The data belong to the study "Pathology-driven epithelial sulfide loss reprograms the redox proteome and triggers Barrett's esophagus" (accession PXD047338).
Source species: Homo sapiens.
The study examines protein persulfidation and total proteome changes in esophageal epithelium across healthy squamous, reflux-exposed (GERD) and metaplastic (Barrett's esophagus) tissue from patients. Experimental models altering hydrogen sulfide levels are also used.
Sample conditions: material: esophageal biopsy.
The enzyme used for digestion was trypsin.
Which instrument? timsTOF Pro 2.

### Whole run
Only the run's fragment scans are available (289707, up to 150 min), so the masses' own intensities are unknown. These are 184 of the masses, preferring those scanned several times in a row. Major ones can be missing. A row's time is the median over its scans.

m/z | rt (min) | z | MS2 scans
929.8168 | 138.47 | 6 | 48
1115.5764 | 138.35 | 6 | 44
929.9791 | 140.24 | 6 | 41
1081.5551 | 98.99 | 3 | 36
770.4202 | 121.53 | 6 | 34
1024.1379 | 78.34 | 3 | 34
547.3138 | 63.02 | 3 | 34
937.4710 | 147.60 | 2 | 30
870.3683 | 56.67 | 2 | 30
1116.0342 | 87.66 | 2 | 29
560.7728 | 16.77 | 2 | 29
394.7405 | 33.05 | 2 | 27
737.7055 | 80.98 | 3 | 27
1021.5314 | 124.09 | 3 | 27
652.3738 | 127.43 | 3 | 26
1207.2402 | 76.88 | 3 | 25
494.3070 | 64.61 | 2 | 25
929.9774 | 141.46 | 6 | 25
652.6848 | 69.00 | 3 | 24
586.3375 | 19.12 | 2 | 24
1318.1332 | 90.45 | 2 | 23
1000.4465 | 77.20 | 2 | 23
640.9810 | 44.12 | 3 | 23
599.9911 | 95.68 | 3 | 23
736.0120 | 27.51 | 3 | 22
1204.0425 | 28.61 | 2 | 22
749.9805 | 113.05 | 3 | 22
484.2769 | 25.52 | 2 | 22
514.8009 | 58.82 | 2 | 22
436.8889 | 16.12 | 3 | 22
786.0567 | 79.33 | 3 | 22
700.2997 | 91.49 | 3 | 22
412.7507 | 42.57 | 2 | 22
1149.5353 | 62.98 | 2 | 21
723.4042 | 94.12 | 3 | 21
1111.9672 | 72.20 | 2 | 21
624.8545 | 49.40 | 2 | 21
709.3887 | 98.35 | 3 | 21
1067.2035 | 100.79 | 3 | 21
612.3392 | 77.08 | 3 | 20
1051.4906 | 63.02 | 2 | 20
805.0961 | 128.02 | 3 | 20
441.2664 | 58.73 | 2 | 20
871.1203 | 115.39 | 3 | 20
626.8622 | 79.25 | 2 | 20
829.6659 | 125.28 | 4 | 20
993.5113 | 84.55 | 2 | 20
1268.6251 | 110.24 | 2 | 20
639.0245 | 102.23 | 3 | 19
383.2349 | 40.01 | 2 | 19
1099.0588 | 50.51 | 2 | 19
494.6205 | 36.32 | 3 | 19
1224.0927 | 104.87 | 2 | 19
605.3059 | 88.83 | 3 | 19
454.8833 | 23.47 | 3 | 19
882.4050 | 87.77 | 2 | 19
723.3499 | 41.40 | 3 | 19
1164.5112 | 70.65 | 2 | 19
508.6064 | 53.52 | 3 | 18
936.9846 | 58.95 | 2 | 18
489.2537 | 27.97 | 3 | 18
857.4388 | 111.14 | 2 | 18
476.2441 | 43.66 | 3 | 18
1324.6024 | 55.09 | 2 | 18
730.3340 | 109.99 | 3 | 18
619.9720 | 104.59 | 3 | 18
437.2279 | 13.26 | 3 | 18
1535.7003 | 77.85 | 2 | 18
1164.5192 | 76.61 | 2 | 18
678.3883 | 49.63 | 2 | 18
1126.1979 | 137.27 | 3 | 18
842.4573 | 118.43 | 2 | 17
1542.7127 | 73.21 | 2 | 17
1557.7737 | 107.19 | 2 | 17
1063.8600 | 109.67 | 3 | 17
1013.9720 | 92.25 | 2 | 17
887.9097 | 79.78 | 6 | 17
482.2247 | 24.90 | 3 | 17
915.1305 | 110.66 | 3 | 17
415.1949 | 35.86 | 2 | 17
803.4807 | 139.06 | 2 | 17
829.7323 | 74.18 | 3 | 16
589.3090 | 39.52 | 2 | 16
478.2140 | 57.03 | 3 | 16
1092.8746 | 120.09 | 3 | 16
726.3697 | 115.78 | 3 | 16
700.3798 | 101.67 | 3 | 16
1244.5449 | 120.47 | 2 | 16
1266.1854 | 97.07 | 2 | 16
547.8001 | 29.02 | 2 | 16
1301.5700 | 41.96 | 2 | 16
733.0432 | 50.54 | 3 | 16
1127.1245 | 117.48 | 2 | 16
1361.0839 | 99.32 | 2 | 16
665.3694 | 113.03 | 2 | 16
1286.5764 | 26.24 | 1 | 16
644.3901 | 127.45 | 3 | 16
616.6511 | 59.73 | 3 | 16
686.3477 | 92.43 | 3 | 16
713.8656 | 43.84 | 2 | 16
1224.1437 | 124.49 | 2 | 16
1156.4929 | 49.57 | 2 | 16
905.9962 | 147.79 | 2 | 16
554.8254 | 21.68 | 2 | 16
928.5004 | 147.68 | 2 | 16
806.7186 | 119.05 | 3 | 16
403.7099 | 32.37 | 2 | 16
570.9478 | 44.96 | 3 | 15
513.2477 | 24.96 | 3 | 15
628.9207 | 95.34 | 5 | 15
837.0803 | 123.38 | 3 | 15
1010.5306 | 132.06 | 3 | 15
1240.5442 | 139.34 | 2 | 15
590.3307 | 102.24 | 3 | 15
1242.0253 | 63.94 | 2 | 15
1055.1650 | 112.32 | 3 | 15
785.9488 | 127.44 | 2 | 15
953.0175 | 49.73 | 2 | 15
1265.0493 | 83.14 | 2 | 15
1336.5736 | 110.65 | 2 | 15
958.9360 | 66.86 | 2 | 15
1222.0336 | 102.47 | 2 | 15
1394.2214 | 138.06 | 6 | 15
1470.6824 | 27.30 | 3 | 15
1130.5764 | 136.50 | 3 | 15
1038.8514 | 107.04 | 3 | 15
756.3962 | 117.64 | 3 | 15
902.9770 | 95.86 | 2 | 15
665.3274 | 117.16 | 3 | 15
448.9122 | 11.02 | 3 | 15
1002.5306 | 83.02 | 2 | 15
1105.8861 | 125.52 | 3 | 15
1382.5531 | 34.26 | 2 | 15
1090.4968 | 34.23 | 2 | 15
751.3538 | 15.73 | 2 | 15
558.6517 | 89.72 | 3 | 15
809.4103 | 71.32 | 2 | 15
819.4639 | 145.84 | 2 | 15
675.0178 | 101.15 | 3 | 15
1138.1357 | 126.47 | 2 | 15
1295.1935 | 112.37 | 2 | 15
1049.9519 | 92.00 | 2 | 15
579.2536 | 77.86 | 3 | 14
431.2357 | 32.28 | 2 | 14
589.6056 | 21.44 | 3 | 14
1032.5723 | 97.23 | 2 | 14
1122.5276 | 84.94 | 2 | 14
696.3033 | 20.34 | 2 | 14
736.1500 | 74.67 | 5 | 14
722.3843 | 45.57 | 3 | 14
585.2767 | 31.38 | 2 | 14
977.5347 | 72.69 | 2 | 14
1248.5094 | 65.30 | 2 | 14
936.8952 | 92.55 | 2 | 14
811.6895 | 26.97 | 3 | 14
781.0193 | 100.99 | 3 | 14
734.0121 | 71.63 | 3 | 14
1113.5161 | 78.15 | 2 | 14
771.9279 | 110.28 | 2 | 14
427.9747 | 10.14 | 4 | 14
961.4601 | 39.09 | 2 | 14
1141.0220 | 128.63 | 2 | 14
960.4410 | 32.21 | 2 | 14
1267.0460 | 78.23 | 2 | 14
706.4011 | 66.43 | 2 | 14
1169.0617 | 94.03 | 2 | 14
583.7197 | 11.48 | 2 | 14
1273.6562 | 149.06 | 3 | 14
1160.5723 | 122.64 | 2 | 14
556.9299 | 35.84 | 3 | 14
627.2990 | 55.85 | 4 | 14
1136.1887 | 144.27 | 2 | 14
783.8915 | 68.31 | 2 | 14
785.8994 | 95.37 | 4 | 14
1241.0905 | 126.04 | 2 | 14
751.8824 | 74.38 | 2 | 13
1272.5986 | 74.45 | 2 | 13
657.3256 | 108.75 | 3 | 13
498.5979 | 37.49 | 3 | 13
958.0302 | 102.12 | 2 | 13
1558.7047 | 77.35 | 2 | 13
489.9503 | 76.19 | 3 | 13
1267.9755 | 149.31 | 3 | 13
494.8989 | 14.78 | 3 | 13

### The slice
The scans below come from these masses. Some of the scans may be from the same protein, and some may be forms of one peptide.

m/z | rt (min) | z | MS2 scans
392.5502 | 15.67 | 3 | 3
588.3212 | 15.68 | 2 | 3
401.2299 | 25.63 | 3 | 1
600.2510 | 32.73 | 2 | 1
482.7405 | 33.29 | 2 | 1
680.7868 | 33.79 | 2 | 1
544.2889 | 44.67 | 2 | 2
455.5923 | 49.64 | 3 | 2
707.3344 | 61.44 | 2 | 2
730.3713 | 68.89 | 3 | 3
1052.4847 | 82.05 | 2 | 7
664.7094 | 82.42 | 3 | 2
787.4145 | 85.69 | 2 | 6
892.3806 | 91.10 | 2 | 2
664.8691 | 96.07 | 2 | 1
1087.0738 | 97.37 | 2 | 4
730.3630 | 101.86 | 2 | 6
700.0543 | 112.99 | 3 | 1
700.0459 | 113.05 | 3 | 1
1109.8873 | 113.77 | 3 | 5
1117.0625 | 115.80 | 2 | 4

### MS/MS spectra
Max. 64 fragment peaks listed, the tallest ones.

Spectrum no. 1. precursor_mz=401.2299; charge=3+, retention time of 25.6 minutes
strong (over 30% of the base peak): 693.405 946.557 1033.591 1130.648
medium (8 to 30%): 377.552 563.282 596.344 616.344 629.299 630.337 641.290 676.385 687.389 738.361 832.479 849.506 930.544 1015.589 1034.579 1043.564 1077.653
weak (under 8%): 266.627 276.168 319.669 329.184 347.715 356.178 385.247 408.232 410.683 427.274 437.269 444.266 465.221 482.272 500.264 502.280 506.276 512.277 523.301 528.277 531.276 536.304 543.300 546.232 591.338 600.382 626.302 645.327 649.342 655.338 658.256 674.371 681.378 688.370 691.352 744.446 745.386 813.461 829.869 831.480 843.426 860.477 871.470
Suggested sequence: APSPRPGPGPLR, secure
Protein: RelA-associated inhibitor (PPP1R13L, Q8WUF5)
Identified fragments:
377.552	y11³⁺
676.385	y7-NH3
693.405	y7
832.479	y8-NH3
849.506	y8
946.557	y9
1015.589	y10-H2O
1033.591	y10
1130.648	y11

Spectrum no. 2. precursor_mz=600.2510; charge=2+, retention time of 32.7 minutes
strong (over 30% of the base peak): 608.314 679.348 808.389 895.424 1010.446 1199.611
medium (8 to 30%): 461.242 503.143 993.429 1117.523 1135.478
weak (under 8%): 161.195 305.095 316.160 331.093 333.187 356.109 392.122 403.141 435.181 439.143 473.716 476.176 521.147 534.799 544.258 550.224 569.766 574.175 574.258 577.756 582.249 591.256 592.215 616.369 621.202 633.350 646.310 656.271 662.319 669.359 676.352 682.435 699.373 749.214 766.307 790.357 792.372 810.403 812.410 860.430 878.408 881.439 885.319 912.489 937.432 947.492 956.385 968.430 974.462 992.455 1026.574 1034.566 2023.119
Suggested sequence: (ac)-M(ox)DSEAFQSAR, secure
Protein: RelA-associated inhibitor (PPP1R13L, Q8WUF5)
Identified fragments:
316.160	y3-NH3
333.187	y3
403.141	int(DSEA)
435.181	int(SEAF)
461.242	y4
503.143	b4-H2O
521.147	b4
574.175	b5-H2O
591.256	prec-H2O²⁺
608.314	y5
662.319	y6-NH3
679.348	y6
808.389	y7
878.408	y8-NH3
895.424	y8
992.455	y9-H2O
993.429	y9-NH3
1010.446	y9

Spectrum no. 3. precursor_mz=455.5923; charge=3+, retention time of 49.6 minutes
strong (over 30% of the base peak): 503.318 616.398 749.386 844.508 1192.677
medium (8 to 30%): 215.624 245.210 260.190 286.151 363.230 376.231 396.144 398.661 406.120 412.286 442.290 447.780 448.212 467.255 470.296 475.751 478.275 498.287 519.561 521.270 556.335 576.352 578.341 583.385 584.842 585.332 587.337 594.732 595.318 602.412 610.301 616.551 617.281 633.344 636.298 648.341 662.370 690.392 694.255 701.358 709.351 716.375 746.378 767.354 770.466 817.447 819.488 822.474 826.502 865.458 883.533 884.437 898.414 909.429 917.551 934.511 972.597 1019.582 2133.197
Suggested sequence: TAYGKDLIKDLK, secure
Protein: Annexin A11 (ANXA11, P50995)
Identified fragments:
470.296	int(KDLI)
503.318	y4
521.270	b5
616.398	y5
636.298	b6
749.386	b7
826.502	y7-H2O
844.508	y7
972.597	y8
1192.677	y10

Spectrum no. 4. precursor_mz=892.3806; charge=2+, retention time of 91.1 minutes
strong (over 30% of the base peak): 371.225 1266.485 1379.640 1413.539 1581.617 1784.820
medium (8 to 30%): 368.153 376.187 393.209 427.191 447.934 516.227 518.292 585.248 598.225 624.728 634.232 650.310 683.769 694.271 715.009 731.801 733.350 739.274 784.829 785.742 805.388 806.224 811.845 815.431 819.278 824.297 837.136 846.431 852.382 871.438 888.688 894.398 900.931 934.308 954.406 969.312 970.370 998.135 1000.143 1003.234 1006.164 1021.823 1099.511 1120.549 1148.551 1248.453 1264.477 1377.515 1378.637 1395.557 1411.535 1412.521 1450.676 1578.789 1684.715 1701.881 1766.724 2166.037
Suggested sequence: SSASAPDVDDPEAFPALA and an aluminium ion in place of three protons (+23.958 Da), position not fixed by the fragments, uncertain
Protein: SERPINE1 mRNA-binding protein 1 (SERBP1, Q8NC51), if the peptide is right
Identified fragments:
371.225	y4
518.292	y5
815.431	y8
954.406	y9
969.312	b10
1248.453	b13-H2O
1266.485	b13
1413.539	b14
1581.617	b16

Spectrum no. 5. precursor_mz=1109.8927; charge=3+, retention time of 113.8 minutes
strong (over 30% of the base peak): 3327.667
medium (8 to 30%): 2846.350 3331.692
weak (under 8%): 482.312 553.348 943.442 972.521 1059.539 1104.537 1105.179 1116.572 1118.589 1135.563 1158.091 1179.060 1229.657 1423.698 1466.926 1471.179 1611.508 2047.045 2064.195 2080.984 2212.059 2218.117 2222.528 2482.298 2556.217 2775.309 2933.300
Suggested sequence: GPSPRPPATAYDAPASAFGSSLLGSGGSAFAPPLR, uncertain
Protein: RelA-associated inhibitor (PPP1R13L, Q8WUF5), if the peptide is right
Identified fragments:
482.312	y4
553.348	y5
972.521	y10
1059.539	y11
1116.572	y12
1229.657	y13
1423.698	b31²⁺
2047.045	y22
2080.984	b22-H2O
2212.059	b23
2775.309	b30
2846.350	b31
3327.667	prec

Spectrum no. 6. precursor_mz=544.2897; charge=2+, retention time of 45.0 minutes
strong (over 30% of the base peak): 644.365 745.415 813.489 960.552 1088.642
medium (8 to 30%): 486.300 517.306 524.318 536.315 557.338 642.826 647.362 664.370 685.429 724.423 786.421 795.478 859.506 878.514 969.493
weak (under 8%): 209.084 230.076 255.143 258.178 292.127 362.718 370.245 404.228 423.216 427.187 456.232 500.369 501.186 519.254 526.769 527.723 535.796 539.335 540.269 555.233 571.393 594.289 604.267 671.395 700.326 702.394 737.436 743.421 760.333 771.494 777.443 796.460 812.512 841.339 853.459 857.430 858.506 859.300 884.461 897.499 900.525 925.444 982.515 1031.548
Suggested sequence: DNLTSATLPR, secure
Protein: RelA-associated inhibitor (PPP1R13L, Q8WUF5)
Identified fragments:
230.076	b2
255.143	y2-NH3
486.300	y4
557.338	y5
644.365	y6
745.415	y7
858.506	y8

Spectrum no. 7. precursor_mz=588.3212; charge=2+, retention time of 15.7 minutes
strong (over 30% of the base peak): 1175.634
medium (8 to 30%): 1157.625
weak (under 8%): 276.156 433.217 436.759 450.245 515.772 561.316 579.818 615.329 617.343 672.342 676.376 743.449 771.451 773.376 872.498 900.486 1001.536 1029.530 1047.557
Suggested sequence: RFEKPLEEK, secure
Protein: SERPINE1 mRNA-binding protein 1 (SERBP1, Q8NC51)
Identified fragments:
276.156	y2
433.217	b3
561.316	b4
579.818	prec-NH3²⁺
615.329	y5
743.449	a6
771.451	b6
872.498	a7
900.486	b7
1001.536	y8-H2O
1029.530	b8
1175.634	prec

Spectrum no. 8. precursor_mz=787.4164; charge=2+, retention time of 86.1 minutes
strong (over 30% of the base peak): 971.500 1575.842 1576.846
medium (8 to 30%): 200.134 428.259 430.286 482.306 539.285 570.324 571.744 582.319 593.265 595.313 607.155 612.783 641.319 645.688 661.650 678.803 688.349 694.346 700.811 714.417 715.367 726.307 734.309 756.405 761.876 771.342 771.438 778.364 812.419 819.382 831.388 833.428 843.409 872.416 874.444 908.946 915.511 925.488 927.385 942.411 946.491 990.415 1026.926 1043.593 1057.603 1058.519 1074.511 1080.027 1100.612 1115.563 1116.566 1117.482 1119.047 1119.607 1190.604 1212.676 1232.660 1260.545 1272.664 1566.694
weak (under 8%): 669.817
Suggested sequence: GSSLLGSGGSAFAPPLR, favoured
Protein: RelA-associated inhibitor (PPP1R13L, Q8WUF5), if the peptide is right
Identified fragments:
482.306	y4
641.319	b8-H2O
771.438	y7
874.444	b11
915.511	y9
1074.511	b13-H2O
1116.566	y12

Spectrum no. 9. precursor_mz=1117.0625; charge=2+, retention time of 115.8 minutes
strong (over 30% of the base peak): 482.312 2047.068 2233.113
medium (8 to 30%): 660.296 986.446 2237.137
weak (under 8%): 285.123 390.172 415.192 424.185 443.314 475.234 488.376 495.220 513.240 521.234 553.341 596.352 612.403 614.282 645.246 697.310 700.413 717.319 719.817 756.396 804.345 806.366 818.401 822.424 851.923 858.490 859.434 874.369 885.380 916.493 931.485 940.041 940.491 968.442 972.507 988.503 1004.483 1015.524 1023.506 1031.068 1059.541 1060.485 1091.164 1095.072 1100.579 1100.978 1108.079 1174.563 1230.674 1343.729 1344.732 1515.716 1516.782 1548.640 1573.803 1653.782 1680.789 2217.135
Suggested sequence: DAPASAFGSSLLGSGGSAFAPPLR, secure
Protein: RelA-associated inhibitor (PPP1R13L, Q8WUF5)
Identified fragments:
424.185	b5-H2O
482.312	y4
495.220	b6-H2O
513.240	b6
553.341	y5
660.296	b7
700.413	y6
717.319	b8
804.345	b9
858.490	y8
931.485	y20-NH3²⁺
972.507	y10
986.446	b11-H2O
1004.483	b11
1015.524	y22-NH3²⁺
1059.541	y11
1108.079	prec-H2O²⁺
1174.563	b13
1515.716	b18-H2O
1516.782	y16
1573.803	y17
1680.789	b19
2047.068	y22
2233.113	prec

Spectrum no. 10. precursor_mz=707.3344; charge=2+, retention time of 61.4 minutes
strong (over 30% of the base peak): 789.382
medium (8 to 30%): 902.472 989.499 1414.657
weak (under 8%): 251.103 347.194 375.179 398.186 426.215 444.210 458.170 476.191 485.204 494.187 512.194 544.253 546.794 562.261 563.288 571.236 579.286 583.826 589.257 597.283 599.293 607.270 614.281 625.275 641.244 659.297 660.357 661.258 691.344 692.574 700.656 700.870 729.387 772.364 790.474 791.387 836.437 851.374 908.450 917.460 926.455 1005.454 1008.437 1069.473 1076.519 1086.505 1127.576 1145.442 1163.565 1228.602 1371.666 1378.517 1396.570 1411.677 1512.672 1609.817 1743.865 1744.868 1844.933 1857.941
Suggested sequence: YSSSSIPEPFGSR, secure
Protein: RelA-associated inhibitor (PPP1R13L, Q8WUF5)
Identified fragments:
251.103	b2
494.187	b5-H2O
512.194	b5
563.288	y5
597.283	a6
607.270	b6-H2O
625.275	b6
772.364	y7-NH3
789.382	y7
851.374	b8
902.472	y8
989.499	y9
1076.519	y10
1163.565	y11

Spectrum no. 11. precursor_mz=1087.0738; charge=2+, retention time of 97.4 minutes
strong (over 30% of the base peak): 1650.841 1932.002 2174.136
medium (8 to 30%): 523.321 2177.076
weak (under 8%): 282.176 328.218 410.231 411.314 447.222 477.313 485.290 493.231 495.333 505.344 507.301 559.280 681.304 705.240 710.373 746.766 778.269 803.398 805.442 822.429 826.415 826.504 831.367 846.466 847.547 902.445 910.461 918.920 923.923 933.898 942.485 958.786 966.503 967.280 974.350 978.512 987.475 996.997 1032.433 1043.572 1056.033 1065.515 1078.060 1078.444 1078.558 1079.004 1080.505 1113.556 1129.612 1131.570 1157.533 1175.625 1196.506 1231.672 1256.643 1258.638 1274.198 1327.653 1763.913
Suggested sequence: LQPALPPEAQSVPELEEVAR, probable
Protein: RelA-associated inhibitor (PPP1R13L, Q8WUF5)
Identified fragments:
523.321	b5
846.466	b8
942.485	y8
966.503	y18²⁺
1078.060	prec-H2O²⁺
1078.558	prec-NH3²⁺
1231.672	b12
1256.643	y11
1650.841	y15
1763.913	y16
1932.002	y18

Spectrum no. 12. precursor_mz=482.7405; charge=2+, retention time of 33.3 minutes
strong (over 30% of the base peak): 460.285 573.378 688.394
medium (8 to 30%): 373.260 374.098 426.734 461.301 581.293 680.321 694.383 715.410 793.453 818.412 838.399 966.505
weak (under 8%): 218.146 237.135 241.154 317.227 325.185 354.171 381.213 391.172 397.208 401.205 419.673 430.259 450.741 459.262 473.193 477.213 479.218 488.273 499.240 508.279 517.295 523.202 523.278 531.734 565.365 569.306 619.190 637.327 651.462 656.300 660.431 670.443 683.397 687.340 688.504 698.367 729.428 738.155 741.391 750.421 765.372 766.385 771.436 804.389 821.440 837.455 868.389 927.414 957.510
Suggested sequence: EM(ox)DLSVVR, probable
Protein: Nuclear factor NF-kappa-B p105 subunit (NFKB1, P19838)
Identified fragments:
373.260	y3
374.098	b3-H2O
450.741	prec-CH4SO²⁺
460.285	y4
573.378	y5
688.394	y6
771.436	y7-CH4SO
818.412	y7-NH3

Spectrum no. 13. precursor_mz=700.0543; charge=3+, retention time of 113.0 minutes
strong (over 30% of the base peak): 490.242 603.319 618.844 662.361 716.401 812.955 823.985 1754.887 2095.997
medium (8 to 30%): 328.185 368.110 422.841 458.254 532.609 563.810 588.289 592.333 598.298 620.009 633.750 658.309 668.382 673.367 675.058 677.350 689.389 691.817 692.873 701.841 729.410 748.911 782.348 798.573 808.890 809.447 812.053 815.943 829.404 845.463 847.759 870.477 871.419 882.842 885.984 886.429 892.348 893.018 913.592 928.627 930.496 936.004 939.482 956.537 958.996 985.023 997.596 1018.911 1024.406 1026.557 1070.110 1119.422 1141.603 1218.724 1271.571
Suggested sequence: LDVFARPASPSLQLLPW(diox)R, uncertain
Protein: RelA-associated inhibitor (PPP1R13L, Q8WUF5), if the peptide is right
Identified fragments:
328.185	b3
490.242	y3
603.319	y4
618.844	b12-H2O²⁺
716.401	y5
870.477	b8
885.984	y15²⁺
939.482	b9-H2O
1026.557	y8-H2O
1141.603	b11

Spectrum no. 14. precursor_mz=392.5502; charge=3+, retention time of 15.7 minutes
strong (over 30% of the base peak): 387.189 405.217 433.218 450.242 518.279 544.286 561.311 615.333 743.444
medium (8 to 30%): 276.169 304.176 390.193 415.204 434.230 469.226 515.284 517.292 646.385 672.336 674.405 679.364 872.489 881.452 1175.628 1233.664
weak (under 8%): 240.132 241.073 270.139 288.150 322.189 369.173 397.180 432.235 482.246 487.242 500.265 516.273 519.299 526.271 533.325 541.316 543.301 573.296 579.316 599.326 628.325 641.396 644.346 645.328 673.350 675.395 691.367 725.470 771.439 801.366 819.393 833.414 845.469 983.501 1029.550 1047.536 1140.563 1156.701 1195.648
The same neutral mass as scan 7, in a different charge state and at about the same time. Recurring here: scan 7's b3, b4, b6, b8 and y5.
Suggested sequence: RFEKPLEEK, secure
Protein: SERPINE1 mRNA-binding protein 1 (SERBP1, Q8NC51)
Identified fragments:
304.176	b2
387.189	y3-H2O
405.217	a3
415.204	b3-H2O
433.218	b3
469.226	int(PLEE)
500.265	y4-H2O
518.279	y4
543.301	b4-H2O
544.286	b4-NH3
561.311	b4
615.333	y5
771.439	b6
1029.550	b8

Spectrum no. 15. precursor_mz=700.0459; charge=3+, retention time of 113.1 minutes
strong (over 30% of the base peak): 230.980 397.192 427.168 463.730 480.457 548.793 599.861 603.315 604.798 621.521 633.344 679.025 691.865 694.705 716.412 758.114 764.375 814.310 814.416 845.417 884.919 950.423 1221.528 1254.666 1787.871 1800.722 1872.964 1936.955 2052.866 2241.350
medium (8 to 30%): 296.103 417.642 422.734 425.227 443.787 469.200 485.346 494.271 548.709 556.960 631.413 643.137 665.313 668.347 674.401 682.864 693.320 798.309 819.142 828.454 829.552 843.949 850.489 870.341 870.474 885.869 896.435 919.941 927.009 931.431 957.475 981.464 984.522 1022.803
Suggested sequence: LDVFARPASPSLQLLPW(diox)R, outside chance
Protein: RelA-associated inhibitor (PPP1R13L, Q8WUF5), if the peptide is right
Identified fragments:
422.734	y6²⁺
603.315	y4
682.864	b13-H2O²⁺
691.865	b13²⁺
716.412	y5
870.474	b8
927.009	y16-NH3²⁺
984.522	y17-NH3²⁺
1254.666	b12

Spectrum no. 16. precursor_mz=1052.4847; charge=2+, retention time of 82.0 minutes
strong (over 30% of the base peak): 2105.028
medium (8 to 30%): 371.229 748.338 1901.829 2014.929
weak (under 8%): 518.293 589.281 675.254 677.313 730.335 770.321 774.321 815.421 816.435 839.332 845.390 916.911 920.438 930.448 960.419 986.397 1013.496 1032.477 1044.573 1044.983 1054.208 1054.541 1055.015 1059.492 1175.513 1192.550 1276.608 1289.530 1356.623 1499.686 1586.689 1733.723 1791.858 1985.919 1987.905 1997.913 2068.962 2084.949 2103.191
Suggested sequence: TDKSSASAPDVDDPEAFPALA, secure
Protein: SERPINE1 mRNA-binding protein 1 (SERBP1, Q8NC51)
Identified fragments:
371.229	y4
518.293	y5
677.313	b7
730.335	b8-H2O
748.338	b8
815.421	y8
845.390	b9
930.448	y9
960.419	b10
1059.492	b11
1289.530	b13
1356.623	y13
1586.689	b16
1733.723	b17
1901.829	b19
1985.919	y20-NH3
1997.913	b20-NH3
2014.929	b20

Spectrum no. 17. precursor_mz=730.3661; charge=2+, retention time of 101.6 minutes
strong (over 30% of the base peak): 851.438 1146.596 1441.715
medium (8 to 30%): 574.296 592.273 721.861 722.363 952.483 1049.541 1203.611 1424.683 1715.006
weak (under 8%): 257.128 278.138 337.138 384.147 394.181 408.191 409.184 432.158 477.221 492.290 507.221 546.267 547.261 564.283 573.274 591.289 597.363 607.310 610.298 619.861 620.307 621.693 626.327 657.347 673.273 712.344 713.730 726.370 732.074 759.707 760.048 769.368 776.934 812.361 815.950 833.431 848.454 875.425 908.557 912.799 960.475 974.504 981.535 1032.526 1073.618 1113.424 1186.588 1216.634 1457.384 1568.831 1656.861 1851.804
Suggested sequence: QQGPPTPFDFLGR, secure
Protein: RelA-associated inhibitor (PPP1R13L, Q8WUF5)
Identified fragments:
257.128	b2
492.290	y4
507.221	int(PFDF)
591.289	b6-H2O
592.273	b6-NH3
607.310	y5
620.307	int(PFDFL)
721.861	prec-NH3²⁺
833.431	y7-H2O
851.438	y7
952.483	y8
1032.526	y9-NH3
1049.541	y9
1146.596	y10
1186.588	y11-NH3
1203.611	y11

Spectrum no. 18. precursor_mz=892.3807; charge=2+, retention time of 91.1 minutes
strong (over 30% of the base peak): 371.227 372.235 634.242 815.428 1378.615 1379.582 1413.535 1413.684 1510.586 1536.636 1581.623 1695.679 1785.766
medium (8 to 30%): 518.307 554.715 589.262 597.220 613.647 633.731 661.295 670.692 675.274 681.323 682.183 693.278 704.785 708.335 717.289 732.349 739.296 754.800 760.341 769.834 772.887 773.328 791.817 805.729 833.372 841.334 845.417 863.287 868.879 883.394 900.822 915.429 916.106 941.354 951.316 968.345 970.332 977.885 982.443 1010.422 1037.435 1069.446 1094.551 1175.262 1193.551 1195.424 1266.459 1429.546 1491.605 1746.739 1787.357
Suggested sequence: SSASAPDVDDPEAFPALA with an aluminium ion in place of three protons (+23.958 Da) (unlocalised), uncertain
Protein: SERPINE1 mRNA-binding protein 1 (SERBP1, Q8NC51), if the peptide is right
Identified fragments:
371.227	y4
815.428	y8
951.316	b10-H2O
1069.446	y10
1195.424	b12
1266.459	b13
1413.535	b14
1510.586	b15
1581.623	b16

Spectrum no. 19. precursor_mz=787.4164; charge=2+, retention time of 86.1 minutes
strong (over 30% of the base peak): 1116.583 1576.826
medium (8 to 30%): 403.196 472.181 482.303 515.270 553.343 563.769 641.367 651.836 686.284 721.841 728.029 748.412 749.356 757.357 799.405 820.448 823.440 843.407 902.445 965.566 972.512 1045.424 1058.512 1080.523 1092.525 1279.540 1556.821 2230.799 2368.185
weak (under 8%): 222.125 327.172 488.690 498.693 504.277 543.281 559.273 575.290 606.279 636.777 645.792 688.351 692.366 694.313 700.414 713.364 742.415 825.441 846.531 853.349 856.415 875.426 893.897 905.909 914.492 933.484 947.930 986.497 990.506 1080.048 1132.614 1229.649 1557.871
Against scan 9, this peptide measures about 659.29 Da lighter. Shared peaks include scan 9's y4, y5, y6 and y10. Moved by the same mass: scan 9's b13 to 515.270 (b6 here).
Suggested sequence: GSSLLGSGGSAFAPPLR, probable
Protein: RelA-associated inhibitor (PPP1R13L, Q8WUF5)
Identified fragments:
327.172	b4-H2O
482.303	y4
515.270	b6
553.343	y5
700.414	y6
856.415	b11-H2O
972.512	y10
1092.525	b13
1116.583	y12
1229.649	y13

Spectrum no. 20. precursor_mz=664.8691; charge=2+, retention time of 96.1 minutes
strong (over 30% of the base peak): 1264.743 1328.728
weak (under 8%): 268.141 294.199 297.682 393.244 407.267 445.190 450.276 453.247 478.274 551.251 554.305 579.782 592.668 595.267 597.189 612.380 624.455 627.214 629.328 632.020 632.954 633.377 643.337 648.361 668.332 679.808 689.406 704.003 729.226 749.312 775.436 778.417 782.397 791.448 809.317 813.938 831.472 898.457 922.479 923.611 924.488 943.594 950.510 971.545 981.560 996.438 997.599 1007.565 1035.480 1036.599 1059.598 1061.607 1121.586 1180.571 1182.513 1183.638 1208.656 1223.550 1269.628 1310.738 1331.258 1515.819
Suggested sequence: (pyro)-QRPIPLSM(ox)IFK, probable
Protein: RelA-associated inhibitor (PPP1R13L, Q8WUF5)
Identified fragments:
268.141	b2
407.267	y3
478.274	b4
554.305	y4
775.436	b7
922.479	b8
1061.607	y9

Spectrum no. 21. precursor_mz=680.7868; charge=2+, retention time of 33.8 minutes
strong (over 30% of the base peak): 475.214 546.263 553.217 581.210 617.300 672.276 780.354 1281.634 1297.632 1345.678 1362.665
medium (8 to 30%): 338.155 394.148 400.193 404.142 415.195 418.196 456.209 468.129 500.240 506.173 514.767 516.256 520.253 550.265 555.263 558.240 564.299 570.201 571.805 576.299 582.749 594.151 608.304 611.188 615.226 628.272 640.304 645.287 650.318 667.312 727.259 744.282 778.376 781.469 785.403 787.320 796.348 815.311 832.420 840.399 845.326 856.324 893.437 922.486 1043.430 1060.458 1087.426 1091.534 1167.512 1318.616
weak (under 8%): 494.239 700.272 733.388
Suggested sequence: DAQELYAAGENR plus an aluminium ion in place of three protons (+23.958 Da), site not determined, uncertain
Protein: Annexin A11 (ANXA11, P50995), if the peptide is right
Identified fragments:
400.193	y3-H2O
468.129	b4
546.263	y5
553.217	a5
581.210	b5
617.300	y6
672.276	prec-NH3²⁺
727.259	b6-NH3
744.282	b6
780.354	y7
787.320	a7
815.311	b7
893.437	y8

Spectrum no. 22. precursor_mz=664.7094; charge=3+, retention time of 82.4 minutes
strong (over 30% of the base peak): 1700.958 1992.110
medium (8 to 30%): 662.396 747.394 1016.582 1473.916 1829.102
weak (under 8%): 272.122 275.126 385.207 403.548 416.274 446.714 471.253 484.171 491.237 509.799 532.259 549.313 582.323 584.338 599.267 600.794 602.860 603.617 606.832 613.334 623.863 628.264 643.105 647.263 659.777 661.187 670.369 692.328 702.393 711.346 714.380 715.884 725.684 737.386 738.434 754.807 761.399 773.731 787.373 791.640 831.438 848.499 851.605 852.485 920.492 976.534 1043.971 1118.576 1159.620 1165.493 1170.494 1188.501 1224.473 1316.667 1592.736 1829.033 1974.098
Suggested sequence: YKDINITKPASVFVQLR, probable
Protein: Nuclear factor NF-kappa-B p105 subunit (NFKB1, P19838)
Identified fragments:
471.253	int(KDIN)
662.396	y5
747.394	b6
831.438	b7-NH3
848.499	y7
976.534	b8
1016.582	y9
1700.958	y15
1829.033	y16
1992.110	prec

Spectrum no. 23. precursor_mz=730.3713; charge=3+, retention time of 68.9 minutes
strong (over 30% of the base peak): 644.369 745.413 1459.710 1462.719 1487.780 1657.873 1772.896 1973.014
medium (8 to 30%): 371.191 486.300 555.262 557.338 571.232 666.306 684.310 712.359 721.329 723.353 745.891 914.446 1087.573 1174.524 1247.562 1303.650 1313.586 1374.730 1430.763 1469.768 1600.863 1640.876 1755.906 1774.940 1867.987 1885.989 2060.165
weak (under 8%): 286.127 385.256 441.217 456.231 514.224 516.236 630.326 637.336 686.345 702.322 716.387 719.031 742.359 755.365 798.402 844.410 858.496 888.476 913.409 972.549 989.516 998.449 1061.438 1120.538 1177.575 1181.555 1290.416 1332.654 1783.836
Compared with scan 6, the neutral mass is about 1101.53 Da heavier. The peaks in common include scan 6's y4, y5, y6, y7 and y8.
Suggested sequence: ESSLDGLGGTGKDNLTSATLPR, secure
Protein: RelA-associated inhibitor (PPP1R13L, Q8WUF5)
Identified fragments:
385.256	y3
486.300	y4
514.224	b5-H2O
557.338	y5
571.232	b6-H2O
644.369	y6
666.306	b14²⁺
684.310	b7-H2O
702.322	b7
745.413	y7
858.496	y8
972.549	y9
1087.573	y10
1313.586	b14-H2O
1430.763	y14
1469.768	y15-H2O
1487.780	y15
1600.863	y16
1640.876	y17-NH3
1657.873	y17
1755.906	y18-NH3
1772.896	y18
1867.987	y19-H2O
1885.989	y19
1973.014	y20

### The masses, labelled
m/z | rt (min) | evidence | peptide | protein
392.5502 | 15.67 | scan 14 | RFEKPLEEK | SERBP1
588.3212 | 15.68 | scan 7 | RFEKPLEEK | SERBP1
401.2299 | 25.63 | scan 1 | APSPRPGPGPLR | PPP1R13L
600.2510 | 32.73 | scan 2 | (ac)-M(ox)DSEAFQSAR | PPP1R13L
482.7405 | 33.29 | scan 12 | EM(ox)DLSVVR | NFKB1
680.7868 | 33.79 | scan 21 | DAQELYAAGENR and an aluminium ion in place of three protons (+23.958 Da), position not fixed by the fragments (only a guess) | ANXA11, if the peptide is right
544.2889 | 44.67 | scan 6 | DNLTSATLPR | PPP1R13L
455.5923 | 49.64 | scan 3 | TAYGKDLIKDLK | ANXA11
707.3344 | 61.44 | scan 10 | YSSSSIPEPFGSR | PPP1R13L
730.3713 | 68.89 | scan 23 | ESSLDGLGGTGKDNLTSATLPR | PPP1R13L
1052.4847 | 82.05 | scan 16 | TDKSSASAPDVDDPEAFPALA | SERBP1
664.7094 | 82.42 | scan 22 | YKDINITKPASVFVQLR | NFKB1
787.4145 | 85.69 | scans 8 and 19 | GSSLLGSGGSAFAPPLR | PPP1R13L
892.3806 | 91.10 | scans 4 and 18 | SSASAPDVDDPEAFPALA, carrying an aluminium ion in place of three protons (+23.958 Da) at an undetermined site (only a guess) | SERBP1, if the peptide is right
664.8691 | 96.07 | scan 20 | (pyro)-QRPIPLSM(ox)IFK | PPP1R13L
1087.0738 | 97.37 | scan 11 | LQPALPPEAQSVPELEEVAR | PPP1R13L
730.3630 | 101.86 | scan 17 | QQGPPTPFDFLGR | PPP1R13L
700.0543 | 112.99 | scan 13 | LDVFARPASPSLQLLPW(diox)R (only a guess) | PPP1R13L, if the peptide is right
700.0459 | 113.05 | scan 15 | LDVFARPASPSLQLLPW(diox)R (only a guess) | PPP1R13L, if the peptide is right
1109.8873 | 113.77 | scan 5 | GPSPRPPATAYDAPASAFGSSLLGSGGSAFAPPLR (uncertain) | PPP1R13L, if the peptide is right
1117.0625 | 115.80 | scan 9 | DAPASAFGSSLLGSGGSAFAPPLR | PPP1R13L

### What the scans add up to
- Scans 1, 2, 6, 9, 10, 11, 17, 19, 20 and 23: 10 peptides of RelA-associated inhibitor (PPP1R13L, Q8WUF5). These scans cover residues 1-10, 70-82, 156-180, 212-235, 290-311, 367-377 and 493-512 of its 828 residues. Scans 5, 8, 13 and 15 may belong here too.
- Scans 7, 14 and 16: 2 peptides of SERPINE1 mRNA-binding protein 1 (SERBP1, Q8NC51). These scans cover residues 137-145 and 388-408 of its 408 residues. Scans 4 and 18 may belong here too.
- Scans 12 and 22: 2 peptides of Nuclear factor NF-kappa-B p105 subunit (NFKB1, P19838). These scans cover residues 206-213 and 318-334 of its 968 residues.